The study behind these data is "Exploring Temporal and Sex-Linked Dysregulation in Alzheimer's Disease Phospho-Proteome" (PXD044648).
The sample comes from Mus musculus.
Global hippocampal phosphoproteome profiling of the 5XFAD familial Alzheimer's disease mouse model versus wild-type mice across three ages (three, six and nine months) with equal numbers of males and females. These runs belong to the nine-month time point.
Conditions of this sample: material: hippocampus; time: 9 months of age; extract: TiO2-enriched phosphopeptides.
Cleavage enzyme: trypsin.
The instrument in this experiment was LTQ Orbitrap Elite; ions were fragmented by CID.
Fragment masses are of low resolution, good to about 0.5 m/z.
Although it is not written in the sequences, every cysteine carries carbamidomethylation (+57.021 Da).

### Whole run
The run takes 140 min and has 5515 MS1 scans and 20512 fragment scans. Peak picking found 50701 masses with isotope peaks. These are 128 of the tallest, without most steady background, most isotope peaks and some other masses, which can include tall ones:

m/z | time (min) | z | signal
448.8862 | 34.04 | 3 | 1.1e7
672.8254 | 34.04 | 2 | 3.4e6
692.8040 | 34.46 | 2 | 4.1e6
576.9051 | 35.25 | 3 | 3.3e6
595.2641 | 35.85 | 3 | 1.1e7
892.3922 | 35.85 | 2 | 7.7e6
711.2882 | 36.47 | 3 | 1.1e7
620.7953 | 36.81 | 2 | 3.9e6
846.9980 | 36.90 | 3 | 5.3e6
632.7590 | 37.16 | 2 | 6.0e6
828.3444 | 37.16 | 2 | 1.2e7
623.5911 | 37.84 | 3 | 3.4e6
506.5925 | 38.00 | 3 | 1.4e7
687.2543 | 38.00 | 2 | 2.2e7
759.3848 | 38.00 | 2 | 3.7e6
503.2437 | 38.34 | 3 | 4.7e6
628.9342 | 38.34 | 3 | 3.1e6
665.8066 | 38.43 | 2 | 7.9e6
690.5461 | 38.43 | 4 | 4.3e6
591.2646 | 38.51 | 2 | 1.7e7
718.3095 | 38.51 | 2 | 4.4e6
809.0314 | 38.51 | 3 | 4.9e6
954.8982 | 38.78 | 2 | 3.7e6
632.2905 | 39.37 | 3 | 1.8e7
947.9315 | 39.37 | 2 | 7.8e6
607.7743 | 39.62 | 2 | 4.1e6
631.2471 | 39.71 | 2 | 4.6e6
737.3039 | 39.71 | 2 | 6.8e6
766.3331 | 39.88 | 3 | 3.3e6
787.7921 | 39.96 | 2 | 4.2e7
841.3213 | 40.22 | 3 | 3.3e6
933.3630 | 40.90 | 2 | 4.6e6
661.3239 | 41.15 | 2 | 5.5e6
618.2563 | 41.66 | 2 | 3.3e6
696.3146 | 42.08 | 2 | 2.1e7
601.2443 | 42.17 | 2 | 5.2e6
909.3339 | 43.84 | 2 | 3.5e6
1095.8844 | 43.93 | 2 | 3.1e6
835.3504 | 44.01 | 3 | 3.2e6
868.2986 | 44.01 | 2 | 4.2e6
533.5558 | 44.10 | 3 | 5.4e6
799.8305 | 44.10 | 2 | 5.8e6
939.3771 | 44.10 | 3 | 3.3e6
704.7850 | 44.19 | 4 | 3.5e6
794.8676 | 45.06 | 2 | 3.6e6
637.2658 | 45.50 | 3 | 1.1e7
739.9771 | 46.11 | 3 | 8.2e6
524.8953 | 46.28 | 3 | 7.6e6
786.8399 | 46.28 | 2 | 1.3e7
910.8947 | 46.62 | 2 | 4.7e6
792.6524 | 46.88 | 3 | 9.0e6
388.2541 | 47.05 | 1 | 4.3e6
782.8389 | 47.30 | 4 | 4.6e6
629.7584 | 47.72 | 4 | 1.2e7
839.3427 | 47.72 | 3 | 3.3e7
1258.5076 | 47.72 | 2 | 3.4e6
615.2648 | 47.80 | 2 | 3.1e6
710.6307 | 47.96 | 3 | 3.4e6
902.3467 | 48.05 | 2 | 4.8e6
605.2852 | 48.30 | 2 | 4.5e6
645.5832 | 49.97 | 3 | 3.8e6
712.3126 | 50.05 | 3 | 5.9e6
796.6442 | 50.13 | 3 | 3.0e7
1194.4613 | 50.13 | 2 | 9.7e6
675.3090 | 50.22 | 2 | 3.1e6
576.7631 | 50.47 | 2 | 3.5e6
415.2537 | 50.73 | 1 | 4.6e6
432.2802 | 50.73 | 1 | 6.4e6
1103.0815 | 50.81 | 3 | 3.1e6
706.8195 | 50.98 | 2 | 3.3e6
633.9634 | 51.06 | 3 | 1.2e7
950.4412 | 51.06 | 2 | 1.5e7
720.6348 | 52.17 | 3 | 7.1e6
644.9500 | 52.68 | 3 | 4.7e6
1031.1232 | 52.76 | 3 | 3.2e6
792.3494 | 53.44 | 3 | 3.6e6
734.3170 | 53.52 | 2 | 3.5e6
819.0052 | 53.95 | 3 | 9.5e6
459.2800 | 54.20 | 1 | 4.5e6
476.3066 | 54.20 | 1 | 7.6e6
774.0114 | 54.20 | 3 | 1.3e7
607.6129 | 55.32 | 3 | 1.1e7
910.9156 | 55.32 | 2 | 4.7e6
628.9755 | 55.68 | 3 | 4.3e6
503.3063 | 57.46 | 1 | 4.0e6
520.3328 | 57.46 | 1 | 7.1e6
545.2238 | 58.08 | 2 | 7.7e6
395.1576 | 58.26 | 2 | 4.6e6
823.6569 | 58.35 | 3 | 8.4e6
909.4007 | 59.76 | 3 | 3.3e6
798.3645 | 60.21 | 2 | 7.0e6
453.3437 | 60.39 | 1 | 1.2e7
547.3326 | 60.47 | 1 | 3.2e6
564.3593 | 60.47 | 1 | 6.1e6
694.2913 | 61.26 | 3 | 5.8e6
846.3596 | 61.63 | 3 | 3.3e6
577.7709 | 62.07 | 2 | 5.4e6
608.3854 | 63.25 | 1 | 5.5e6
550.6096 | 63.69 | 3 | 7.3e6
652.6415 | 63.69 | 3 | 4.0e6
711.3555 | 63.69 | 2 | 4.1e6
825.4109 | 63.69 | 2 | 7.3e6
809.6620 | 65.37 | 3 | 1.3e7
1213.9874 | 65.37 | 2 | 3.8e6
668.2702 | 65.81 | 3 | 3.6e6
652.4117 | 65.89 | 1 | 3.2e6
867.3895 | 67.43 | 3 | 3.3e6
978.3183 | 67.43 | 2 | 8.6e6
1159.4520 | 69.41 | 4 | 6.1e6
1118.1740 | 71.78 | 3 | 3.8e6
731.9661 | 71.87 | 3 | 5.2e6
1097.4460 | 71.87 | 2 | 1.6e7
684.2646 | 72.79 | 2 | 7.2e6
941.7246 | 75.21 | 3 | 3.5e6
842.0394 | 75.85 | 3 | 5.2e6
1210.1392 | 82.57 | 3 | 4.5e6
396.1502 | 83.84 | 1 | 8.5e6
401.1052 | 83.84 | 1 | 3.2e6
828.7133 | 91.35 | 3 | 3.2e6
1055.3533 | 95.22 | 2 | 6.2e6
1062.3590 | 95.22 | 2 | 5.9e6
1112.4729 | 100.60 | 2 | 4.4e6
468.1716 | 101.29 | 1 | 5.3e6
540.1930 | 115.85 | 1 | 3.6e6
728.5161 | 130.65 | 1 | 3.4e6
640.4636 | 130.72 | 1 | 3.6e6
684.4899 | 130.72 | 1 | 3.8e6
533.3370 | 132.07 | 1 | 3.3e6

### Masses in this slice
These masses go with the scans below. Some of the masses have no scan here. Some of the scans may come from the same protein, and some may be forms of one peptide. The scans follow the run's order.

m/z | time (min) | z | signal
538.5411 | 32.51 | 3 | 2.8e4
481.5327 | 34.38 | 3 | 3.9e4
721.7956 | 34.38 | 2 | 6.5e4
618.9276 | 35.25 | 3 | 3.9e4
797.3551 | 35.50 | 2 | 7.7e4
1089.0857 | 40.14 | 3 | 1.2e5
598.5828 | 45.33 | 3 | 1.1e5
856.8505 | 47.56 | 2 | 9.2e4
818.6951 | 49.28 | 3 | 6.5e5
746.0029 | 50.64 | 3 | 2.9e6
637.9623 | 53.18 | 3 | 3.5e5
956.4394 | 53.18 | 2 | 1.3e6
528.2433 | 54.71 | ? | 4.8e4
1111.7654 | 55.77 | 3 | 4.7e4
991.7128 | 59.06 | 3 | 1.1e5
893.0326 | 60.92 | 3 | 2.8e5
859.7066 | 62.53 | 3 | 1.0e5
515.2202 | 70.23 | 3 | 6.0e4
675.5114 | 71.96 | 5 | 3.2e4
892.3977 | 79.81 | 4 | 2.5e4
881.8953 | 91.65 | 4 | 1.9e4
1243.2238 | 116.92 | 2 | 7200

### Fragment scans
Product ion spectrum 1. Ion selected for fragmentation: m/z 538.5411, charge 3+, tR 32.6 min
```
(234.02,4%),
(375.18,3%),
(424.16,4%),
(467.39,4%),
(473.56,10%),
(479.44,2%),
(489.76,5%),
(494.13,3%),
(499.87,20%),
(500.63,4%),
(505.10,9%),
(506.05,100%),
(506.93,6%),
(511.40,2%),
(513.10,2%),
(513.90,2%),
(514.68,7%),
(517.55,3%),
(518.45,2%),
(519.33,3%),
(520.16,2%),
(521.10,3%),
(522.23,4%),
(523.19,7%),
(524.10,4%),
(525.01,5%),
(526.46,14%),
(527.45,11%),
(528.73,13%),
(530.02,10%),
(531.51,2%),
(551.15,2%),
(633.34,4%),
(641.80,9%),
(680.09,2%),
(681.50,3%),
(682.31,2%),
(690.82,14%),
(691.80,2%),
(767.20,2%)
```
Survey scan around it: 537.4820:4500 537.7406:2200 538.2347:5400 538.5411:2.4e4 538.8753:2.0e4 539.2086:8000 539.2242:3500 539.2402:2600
Assignments: y_5+ at 551.15 | y_7+ +SE at 767.20 | b_10++ at 633.34 | b_11++ +D at 690.82 | b_4-H3PO4+ at 467.39 | b_11-H3PO4++ at 641.80 | prec-H3PO4+++ at 506.05
Plausible peptides:
* RKS[Phospho]LS[Phospho]DSESDDSK (prob. 60%)
* RKS[Phospho]LSDS[Phospho]ESDDSK (prob. 20%)
* RKS[Phospho]LSDSES[Phospho]DDSK (prob. 5%)
* RKSLS[Phospho]DS[Phospho]ESDDSK (prob. 5%)
Too few site-determining ions to place the modification firmly.
Source protein: Chromobox protein homolog 3 (Cbx3, P23198)

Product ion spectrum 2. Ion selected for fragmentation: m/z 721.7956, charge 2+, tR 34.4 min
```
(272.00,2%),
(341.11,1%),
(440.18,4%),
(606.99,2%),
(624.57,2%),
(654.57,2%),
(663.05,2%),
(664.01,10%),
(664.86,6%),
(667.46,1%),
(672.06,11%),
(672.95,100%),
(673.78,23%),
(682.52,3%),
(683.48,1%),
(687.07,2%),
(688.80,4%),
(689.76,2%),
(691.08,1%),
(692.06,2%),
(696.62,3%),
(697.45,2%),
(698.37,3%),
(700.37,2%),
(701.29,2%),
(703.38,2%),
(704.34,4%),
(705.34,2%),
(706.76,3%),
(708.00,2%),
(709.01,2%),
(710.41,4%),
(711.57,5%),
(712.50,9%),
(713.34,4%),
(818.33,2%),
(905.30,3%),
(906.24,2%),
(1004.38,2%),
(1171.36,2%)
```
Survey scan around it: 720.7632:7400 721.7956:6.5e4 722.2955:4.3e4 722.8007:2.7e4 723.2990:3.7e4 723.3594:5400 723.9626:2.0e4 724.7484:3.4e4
Assignments: y_6+ at 704.34 | y_9+ +SGG at 905.30 | y_10+ +V at 1004.38 | b_3-H3PO4+ at 341.11 | b_4-H3PO4+ at 440.18 | b_6-H2O+ at 664.01 | b_8-H3PO4+ at 698.37 | prec-H3PO4++ at 672.95 | prec-H2O++ at 712.50 | y_6+ iso1 at 705.34 | y_9+ iso1 at 906.24
Plausible peptides:
* RDS[Phospho]VSGGGPCTNR (prob. 98%)
Source protein: Glutamate receptor ionotropic, NMDA 2B (Grin2b, Q01097)

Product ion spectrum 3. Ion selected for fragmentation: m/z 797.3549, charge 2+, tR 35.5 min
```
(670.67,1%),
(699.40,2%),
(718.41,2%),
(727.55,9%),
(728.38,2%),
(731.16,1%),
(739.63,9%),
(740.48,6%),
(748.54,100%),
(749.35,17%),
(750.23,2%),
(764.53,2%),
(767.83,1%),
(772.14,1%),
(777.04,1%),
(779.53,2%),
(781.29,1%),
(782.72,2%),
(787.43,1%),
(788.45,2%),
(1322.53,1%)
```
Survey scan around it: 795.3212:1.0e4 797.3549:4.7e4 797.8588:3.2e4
Assignments: prec-H3PO4++ at 748.54
Plausible peptides:
* RGS[Phospho]PEEATEREPR (prob. 80%)
* RGSPEEAT[Phospho]EREPR (prob. 5%)
Too few site-determining ions to place the modification firmly.
Source protein: Voltage-dependent N-type calcium channel subunit alpha-1B (Cacna1b, O55017)

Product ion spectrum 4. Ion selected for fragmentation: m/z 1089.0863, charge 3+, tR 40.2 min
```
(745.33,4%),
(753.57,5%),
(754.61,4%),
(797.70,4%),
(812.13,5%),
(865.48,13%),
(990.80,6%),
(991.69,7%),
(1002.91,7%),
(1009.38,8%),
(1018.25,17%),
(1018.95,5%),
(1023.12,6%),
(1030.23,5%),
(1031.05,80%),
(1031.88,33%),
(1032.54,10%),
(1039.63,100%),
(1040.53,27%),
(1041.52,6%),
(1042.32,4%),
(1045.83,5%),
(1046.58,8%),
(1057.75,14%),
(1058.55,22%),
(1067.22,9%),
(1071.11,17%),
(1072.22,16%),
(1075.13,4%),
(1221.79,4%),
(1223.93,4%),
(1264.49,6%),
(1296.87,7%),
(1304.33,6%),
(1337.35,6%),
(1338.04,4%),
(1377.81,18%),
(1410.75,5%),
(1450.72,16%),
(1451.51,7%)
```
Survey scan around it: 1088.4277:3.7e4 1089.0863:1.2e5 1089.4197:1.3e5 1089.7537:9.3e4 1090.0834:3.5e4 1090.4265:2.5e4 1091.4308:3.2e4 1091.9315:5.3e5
Assignments: nothing assigned
Plausible peptides: no confident match

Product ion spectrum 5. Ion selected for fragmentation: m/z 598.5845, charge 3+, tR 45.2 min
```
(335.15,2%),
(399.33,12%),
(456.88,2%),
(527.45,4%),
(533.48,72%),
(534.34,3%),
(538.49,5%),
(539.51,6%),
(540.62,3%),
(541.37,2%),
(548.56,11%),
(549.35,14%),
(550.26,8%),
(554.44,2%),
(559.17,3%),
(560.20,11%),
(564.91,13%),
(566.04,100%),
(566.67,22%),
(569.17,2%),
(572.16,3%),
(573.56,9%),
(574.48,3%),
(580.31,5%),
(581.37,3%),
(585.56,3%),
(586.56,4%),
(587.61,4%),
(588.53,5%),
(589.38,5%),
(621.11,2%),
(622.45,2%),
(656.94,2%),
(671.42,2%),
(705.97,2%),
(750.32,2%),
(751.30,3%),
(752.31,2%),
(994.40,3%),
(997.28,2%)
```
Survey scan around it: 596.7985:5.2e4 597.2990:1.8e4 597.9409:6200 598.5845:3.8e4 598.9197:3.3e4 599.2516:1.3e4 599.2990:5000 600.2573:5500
Assignments: y_6++ at 399.33 | y_7++ +D at 456.88 | y_8++ +Y at 538.49 | y_10++ +S[Phospho]V at 671.42 | b_7+ at 997.28 | y_4-NH3+ at 580.31 | y_10-H3PO4++ at 622.45 | y_11-H3PO4++ at 705.97 | b_5-H3PO4+ at 621.11 | prec-H3PO4+++ at 566.04
Plausible peptides:
* RES[Phospho]S[Phospho]VYDISEHRR (prob. 95%)
Source protein: Glutamate receptor ionotropic, NMDA 2B (Grin2b, Q01097)

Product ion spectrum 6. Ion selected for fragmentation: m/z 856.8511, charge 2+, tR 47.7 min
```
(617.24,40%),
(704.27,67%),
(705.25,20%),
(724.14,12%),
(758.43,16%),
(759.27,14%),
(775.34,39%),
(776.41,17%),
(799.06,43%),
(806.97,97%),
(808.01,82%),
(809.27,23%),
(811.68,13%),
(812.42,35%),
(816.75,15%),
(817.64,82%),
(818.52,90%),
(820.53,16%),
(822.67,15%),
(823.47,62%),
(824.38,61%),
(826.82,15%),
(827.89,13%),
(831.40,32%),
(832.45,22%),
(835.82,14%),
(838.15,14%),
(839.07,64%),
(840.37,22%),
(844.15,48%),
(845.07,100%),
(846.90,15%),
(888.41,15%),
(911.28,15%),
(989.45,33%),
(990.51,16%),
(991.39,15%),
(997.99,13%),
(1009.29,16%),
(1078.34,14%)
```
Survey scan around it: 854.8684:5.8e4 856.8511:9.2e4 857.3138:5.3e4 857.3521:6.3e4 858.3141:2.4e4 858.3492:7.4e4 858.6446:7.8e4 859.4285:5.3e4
Assignments: y_5+ at 617.24 | y_6+ +S at 704.27 | y_7+ +A at 775.34 | y_8+ +L at 888.41 | y_9+ +T at 989.45 | b_6+ at 724.14 | b_9+ +TLA at 1009.29 | b_8-H3PO4+ at 840.37 | b_9-H3PO4+ at 911.28 | b_10-H2O+ at 1078.34 | prec-H3PO4++ at 808.01 | y_6+ iso1 at 705.25 | y_7+ iso1 at 776.41 | y_9+ iso1 at 990.51
Plausible peptides:
* DDS[Phospho]PTQTLASPNACR (prob. 80%)
* DDSPT[Phospho]QTLASPNACR (prob. 5%)
Too few site-determining ions to place the modification firmly.
Source protein: TBC1 domain family member 15 (Tbc1d15, Q9CXF4)

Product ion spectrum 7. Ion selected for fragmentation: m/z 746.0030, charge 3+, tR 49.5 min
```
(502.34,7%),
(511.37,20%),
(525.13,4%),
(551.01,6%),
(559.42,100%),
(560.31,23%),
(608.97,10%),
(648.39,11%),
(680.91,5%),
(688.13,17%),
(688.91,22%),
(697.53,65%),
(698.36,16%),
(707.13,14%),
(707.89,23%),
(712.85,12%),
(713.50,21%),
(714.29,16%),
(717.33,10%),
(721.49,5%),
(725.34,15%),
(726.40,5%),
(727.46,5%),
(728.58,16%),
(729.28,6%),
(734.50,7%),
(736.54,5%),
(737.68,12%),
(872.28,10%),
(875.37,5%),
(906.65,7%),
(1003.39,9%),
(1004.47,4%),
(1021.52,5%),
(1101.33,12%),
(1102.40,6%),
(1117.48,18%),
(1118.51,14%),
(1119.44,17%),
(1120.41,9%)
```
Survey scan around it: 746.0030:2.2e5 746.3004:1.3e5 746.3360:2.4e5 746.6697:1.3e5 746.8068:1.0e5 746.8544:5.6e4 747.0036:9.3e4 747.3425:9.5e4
Assignments: y_7+ at 725.34 | y_10+ +PNT[Phospho] at 1117.48 | y_10++ at 559.42 | y_13++ +SAV at 688.13 | b_10+ at 1119.44 | b_10-H3PO4+ at 1021.52 | b_10-H2O+ at 1101.33 | y_11++ or b_11++ at 608.97 | b_9-NH3+ or y_9-NH3+ at 1003.39 | prec-H3PO4+++ at 713.50 | y_7+ iso1 at 726.40 | y_10+ iso1 at 1118.51 | b_10+ iso1 at 1120.41
Plausible peptides:
* EKS[Phospho]PPDQSAVPNT[Phospho]PPSTPVK (prob. 65%)
* EKS[Phospho]PPDQSAVPNTPPST[Phospho]PVK (prob. 10%)
* EKSPPDQS[Phospho]AVPNT[Phospho]PPSTPVK (prob. 5%)
* something else (prob. 20%)
Too few site-determining ions to place the modification firmly.
Source protein: Alpha-adducin (Add1, Q9QYC0)

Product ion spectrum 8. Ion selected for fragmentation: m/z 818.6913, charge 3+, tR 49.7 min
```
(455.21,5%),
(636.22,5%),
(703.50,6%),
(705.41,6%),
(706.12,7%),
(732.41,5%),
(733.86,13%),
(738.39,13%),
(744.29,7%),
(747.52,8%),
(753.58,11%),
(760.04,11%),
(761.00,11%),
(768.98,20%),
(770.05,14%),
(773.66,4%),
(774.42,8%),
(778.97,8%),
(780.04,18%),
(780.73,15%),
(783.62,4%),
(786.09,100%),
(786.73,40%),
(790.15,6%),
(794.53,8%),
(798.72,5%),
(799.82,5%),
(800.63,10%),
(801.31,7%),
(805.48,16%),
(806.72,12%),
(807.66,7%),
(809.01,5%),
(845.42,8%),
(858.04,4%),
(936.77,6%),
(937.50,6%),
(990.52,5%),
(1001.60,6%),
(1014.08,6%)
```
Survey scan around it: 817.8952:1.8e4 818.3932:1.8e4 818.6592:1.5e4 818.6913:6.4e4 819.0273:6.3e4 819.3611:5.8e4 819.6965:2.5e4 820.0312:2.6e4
Assignments: y_6+ at 744.29 | y_7+ +T at 845.42 | y_18++ at 1014.08 | prec-H3PO4+++ at 786.09
Plausible peptides:
* QGGGQPSSFS[Phospho]PGQSQVTPQDQEK (prob. 30%)
* QGGGQPS[Phospho]SFSPGQSQVTPQDQEK (prob. 10%)
* QGGGQPSS[Phospho]FSPGQSQVTPQDQEK (prob. 10%)
* QGGGQPSSFSPGQS[Phospho]QVTPQDQEK (prob. 5%)
* something else (prob. 45%)
Too few site-determining ions to place the modification firmly.
Source protein: Cleavage stimulation factor subunit 2 tau variant (Cstf2t, Q8C7E9), if the peptide is right

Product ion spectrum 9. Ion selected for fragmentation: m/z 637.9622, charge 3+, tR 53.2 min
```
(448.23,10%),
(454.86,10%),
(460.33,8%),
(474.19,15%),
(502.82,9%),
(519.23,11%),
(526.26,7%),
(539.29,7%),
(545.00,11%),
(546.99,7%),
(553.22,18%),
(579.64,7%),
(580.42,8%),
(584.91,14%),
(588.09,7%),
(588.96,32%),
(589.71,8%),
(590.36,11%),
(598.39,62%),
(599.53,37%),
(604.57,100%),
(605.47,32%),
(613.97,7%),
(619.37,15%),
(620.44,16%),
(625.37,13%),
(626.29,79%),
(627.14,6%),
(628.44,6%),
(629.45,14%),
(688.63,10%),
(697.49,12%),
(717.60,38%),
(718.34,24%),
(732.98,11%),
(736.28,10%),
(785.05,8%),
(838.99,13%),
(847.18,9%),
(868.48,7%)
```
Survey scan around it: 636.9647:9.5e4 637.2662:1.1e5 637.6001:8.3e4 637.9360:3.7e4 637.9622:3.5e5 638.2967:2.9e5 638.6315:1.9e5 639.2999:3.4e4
Assignments: y_4+ at 448.23 | y_5+ +A at 519.23 | y_6+ +A at 590.36 | y_7+ +Q at 718.34 | y_10++ +GND at 502.82 | y_11++ +T at 553.22 | y_12++ +A at 588.96 | b_7+ at 736.28 | b_9++ +AT at 454.86 | b_14++ at 697.49 | b_15++ +A at 732.98 | y_13-H2O++ at 629.45 | y_16-H2O++ at 785.05 | y_17-H2O++ at 868.48 | b_6-H3PO4+ at 539.29 | b_17-H2O++ at 838.99 | y_9++ or b_10-H2O++ at 474.19
Plausible peptides:
* TGS[Phospho]PLTVATGNDQAATEAK (prob. 90%)
* T[Phospho]GSPLTVATGNDQAATEAK (prob. 10%)
Too few site-determining ions to place the modification firmly.
Source protein: SH3-containing GRB2-like protein 3-interacting protein 1 (Sgip1, Q8VD37)

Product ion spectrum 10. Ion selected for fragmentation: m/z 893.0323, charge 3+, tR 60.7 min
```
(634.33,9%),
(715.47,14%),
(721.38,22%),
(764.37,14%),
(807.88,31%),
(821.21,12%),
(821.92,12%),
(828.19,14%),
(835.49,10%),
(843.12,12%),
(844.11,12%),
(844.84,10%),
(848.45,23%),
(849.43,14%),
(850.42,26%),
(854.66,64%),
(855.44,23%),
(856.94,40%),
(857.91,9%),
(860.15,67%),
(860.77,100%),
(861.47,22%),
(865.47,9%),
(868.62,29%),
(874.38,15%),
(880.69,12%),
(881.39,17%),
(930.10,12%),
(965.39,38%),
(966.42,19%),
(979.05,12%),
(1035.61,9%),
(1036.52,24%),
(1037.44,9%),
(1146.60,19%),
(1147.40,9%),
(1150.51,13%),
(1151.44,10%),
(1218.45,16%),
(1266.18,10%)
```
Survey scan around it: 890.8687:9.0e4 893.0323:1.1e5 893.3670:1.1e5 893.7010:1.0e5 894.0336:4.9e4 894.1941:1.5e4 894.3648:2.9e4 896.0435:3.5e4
Assignments: nothing assigned
Plausible peptides: none found

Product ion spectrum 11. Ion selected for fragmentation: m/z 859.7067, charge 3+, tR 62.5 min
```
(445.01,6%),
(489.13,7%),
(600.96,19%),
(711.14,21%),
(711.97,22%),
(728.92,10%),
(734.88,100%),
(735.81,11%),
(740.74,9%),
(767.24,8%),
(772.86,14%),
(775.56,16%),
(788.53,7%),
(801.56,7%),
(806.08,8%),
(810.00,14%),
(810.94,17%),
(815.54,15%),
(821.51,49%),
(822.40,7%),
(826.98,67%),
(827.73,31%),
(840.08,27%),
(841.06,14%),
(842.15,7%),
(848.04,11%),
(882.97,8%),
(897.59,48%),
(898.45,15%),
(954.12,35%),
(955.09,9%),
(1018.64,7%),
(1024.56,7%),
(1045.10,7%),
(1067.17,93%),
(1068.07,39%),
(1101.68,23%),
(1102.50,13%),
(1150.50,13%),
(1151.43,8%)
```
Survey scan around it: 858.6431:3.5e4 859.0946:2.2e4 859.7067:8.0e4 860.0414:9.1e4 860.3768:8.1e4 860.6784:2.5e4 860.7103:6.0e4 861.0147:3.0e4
Assignments: y_5+ at 489.13 | y_11++ at 600.96 | y_13++ +GY at 711.14 | y_14++ +E at 775.56 | y_15++ +E at 840.08 | y_16++ +D at 897.59 | y_17++ +L at 954.12 | y_18++ +E at 1018.64 | y_19++ +P at 1067.17 | y_19+++ at 711.97 | y_20++ +S[Phospho] at 1150.50 | b_3+ +YNS[Phospho] at 445.01 | y_20-H3PO4++ at 1101.68 | y_20-H3PO4+++ at 734.88 | b_13-H3PO4++ at 740.74 | prec-H3PO4+++ at 826.98
Plausible peptides:
* YNS[Phospho]PELDEEGYSIRPEEPGSTK (prob. 90%)
Source protein: SH3-containing GRB2-like protein 3-interacting protein 1 (Sgip1, Q8VD37)

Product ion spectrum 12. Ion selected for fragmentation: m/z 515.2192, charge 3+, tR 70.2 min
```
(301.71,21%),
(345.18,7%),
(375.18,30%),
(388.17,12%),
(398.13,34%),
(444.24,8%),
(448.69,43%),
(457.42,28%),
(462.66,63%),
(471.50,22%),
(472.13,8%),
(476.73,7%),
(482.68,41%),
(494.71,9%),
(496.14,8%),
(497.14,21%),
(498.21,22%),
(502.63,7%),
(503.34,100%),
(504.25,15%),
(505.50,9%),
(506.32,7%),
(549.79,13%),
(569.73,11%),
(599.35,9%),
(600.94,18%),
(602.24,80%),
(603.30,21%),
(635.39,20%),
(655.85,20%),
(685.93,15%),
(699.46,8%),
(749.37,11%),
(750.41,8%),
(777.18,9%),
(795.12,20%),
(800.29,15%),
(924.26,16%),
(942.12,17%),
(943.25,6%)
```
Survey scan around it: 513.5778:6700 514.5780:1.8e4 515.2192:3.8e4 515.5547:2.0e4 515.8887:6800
Assignments: y_3+ +LQK at 388.17 | y_4+ +D at 503.34 | y_5+ +V at 602.24 | y_5++ at 301.71 | y_6+ +F at 749.37 | y_6++ at 375.18 | b_6+ at 795.12 | b_6++ at 398.13 | b_7+ +F at 942.12 | b_7++ at 471.50 | b_10++ +VDL at 635.39 | b_11++ +Q at 699.46 | b_6-H2O+ at 777.18 | b_7-H2O+ at 924.26 | b_7-H2O++ at 462.66 | b_9-H2O++ at 569.73 | y_4+ iso1 at 504.25 | y_5+ iso1 at 603.30 | b_7+ iso1 at 943.25
Plausible peptides:
* [Gln->pyro-Glu]-QHSY[Phospho]DTFVDLQK (prob. 55%)
* [Gln->pyro-Glu]-QHS[Phospho]YDTFVDLQK (prob. 40%)
Too few site-determining ions to place the modification firmly.
Source protein: Glutamate receptor ionotropic, NMDA 2B (Grin2b, Q01097)

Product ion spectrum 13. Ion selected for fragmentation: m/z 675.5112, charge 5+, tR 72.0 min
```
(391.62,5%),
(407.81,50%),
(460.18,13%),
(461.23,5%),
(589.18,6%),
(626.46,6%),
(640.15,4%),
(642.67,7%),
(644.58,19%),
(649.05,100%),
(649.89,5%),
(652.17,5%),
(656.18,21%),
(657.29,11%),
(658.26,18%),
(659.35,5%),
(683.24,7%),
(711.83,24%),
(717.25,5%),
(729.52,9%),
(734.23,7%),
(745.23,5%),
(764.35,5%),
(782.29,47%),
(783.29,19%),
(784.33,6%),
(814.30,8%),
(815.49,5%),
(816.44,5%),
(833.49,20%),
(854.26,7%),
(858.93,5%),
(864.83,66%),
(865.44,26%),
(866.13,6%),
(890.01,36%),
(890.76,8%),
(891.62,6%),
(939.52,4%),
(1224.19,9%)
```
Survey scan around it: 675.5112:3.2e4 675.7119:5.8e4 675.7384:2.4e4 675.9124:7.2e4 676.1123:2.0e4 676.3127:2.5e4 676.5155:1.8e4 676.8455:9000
Assignments: y_4+ at 460.18 | y_5+ +E at 589.18 | y_6+ +Q at 717.25 | y_7+ +P at 814.30 | y_7++ at 407.81 | y_22+++ at 864.83 | b_7+ at 683.24 | b_8+ +V at 782.29 | b_22++ at 1224.19 | b_8-H2O+ at 764.35 | prec-H3PO4^5 at 656.18 | y_4+ iso1 at 461.23 | b_8+ iso1 at 783.29 | y_7+ iso1 at 815.49
Plausible peptides:
* SPPDQSAVPNT[Phospho]PPST[Phospho]PVKLEEDLPQEPTSR (prob. 45%)
* SPPDQSAVPNT[Phospho]PPS[Phospho]TPVKLEEDLPQEPTSR (prob. 25%)
* SPPDQSAVPNTPPS[Phospho]T[Phospho]PVKLEEDLPQEPTSR (prob. 10%)
* something else (prob. 20%)
Too few site-determining ions to place the modification firmly.
Source protein: Alpha-adducin (Add1, Q9QYC0), if the peptide is right

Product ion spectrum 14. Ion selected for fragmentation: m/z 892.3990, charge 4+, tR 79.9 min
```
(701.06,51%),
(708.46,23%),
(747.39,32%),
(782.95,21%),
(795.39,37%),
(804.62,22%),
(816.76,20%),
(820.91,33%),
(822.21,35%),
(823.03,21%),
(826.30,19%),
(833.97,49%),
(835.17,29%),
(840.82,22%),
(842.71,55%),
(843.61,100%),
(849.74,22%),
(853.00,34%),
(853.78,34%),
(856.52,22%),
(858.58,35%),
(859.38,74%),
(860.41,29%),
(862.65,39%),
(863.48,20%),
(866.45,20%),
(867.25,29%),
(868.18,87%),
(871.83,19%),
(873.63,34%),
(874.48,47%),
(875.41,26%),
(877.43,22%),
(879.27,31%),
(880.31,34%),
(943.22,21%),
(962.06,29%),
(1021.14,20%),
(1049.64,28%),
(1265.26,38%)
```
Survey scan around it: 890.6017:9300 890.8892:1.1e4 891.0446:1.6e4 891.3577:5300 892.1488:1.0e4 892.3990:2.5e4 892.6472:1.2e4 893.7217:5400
Assignments: y_7+ at 708.46 | y_8+ +S at 795.39 | y_15++ at 701.06 | y_18++ +LDQ at 879.27 | b_7+ at 747.39 | b_16++ at 962.06 | y_9-NH3+ at 877.43
Plausible peptides:
* AGNLYDIS[Phospho]EDNS[Phospho]LQELDQPAAPVAVSSNASTTK as its M+1 isotope (prob. 80%)
* something else (prob. 20%)
Source protein: Glutamate receptor ionotropic, NMDA 2B (Grin2b, Q01097), if the peptide is right

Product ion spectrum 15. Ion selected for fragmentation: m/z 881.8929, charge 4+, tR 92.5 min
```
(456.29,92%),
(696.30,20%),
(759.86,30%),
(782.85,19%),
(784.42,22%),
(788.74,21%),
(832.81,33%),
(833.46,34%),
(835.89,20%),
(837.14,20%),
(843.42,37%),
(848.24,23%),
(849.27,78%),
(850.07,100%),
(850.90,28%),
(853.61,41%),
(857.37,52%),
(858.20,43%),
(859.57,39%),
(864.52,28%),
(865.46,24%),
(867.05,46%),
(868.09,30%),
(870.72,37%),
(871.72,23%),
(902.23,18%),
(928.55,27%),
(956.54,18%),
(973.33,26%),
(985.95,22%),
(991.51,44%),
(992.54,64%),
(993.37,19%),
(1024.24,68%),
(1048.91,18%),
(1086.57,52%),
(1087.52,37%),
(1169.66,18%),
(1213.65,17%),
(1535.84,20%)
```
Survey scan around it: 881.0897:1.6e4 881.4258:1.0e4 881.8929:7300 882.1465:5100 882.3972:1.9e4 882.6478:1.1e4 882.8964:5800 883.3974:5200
Assignments: nothing assigned
Plausible peptides: unknown

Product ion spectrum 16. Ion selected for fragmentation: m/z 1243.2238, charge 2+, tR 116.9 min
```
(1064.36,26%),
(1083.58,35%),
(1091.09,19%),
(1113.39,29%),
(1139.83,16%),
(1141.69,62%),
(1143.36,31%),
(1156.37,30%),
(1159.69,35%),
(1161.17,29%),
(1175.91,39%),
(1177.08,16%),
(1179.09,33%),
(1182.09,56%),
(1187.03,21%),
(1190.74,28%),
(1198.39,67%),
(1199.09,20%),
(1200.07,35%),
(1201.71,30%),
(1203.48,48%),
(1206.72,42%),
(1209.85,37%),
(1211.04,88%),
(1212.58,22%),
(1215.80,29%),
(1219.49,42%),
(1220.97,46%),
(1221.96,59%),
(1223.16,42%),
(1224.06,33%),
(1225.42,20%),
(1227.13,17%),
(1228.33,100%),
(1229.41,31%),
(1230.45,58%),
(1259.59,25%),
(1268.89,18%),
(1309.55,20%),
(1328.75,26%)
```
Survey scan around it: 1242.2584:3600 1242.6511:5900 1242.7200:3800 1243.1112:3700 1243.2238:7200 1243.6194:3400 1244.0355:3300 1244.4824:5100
Assignments: nothing assigned
Plausible peptides: none found

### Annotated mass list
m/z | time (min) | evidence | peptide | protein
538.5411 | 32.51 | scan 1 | RKS[Phospho]LS[Phospho]DSESDDSK (site uncertain) | Cbx3
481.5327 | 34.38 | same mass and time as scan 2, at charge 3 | RDS[Phospho]VSGGGPCTNR | Grin2b
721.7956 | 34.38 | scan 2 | RDS[Phospho]VSGGGPCTNR | Grin2b
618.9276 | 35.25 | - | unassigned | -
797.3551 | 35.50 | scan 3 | RGS[Phospho]PEEATEREPR (site uncertain) | Cacna1b
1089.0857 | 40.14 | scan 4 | unassigned | -
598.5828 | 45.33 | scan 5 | RES[Phospho]S[Phospho]VYDISEHRR | Grin2b
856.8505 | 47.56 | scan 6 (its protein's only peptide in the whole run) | DDS[Phospho]PTQTLASPNACR (site uncertain) | Tbc1d15 (rests on one peptide)
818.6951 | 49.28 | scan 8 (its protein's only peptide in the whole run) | QGGGQPSSFS[Phospho]PGQSQVTPQDQEK (only a guess) | Cstf2t, if the peptide is right (rests on one peptide)
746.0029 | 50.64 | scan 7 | EKS[Phospho]PPDQSAVPNT[Phospho]PPSTPVK (site uncertain) | Add1
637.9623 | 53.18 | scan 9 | TGS[Phospho]PLTVATGNDQAATEAK (site uncertain) | Sgip1
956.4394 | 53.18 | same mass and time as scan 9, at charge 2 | TGS[Phospho]PLTVATGNDQAATEAK (site uncertain) | Sgip1
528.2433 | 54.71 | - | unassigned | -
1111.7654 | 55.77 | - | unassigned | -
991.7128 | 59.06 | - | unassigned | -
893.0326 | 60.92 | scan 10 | unassigned | -
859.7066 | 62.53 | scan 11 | YNS[Phospho]PELDEEGYSIRPEEPGSTK | Sgip1
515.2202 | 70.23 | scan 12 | [Gln->pyro-Glu]-QHSY[Phospho]DTFVDLQK (site uncertain) | Grin2b
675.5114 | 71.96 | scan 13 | SPPDQSAVPNT[Phospho]PPST[Phospho]PVKLEEDLPQEPTSR (only a guess) | Add1, if the peptide is right
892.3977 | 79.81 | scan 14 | AGNLYDIS[Phospho]EDNS[Phospho]LQELDQPAAPVAVSSNASTTK as its M+1 isotope (uncertain) | Grin2b, if the peptide is right
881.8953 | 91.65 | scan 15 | unassigned | -
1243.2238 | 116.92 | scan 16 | unassigned | -

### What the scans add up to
- Scans 2, 5 and 12: 3 peptides of Glutamate receptor ionotropic, NMDA 2B (Grin2b, Q01097). These scans cover residues 927-939, 1164-1176 and 1301-1312 of its 1482 residues. Scan 14 may belong here too.
- Scans 9 and 11: 2 peptides of SH3-containing GRB2-like protein 3-interacting protein 1 (Sgip1, Q8VD37). These scans cover residues 76-97 and 263-281 of its 806 residues.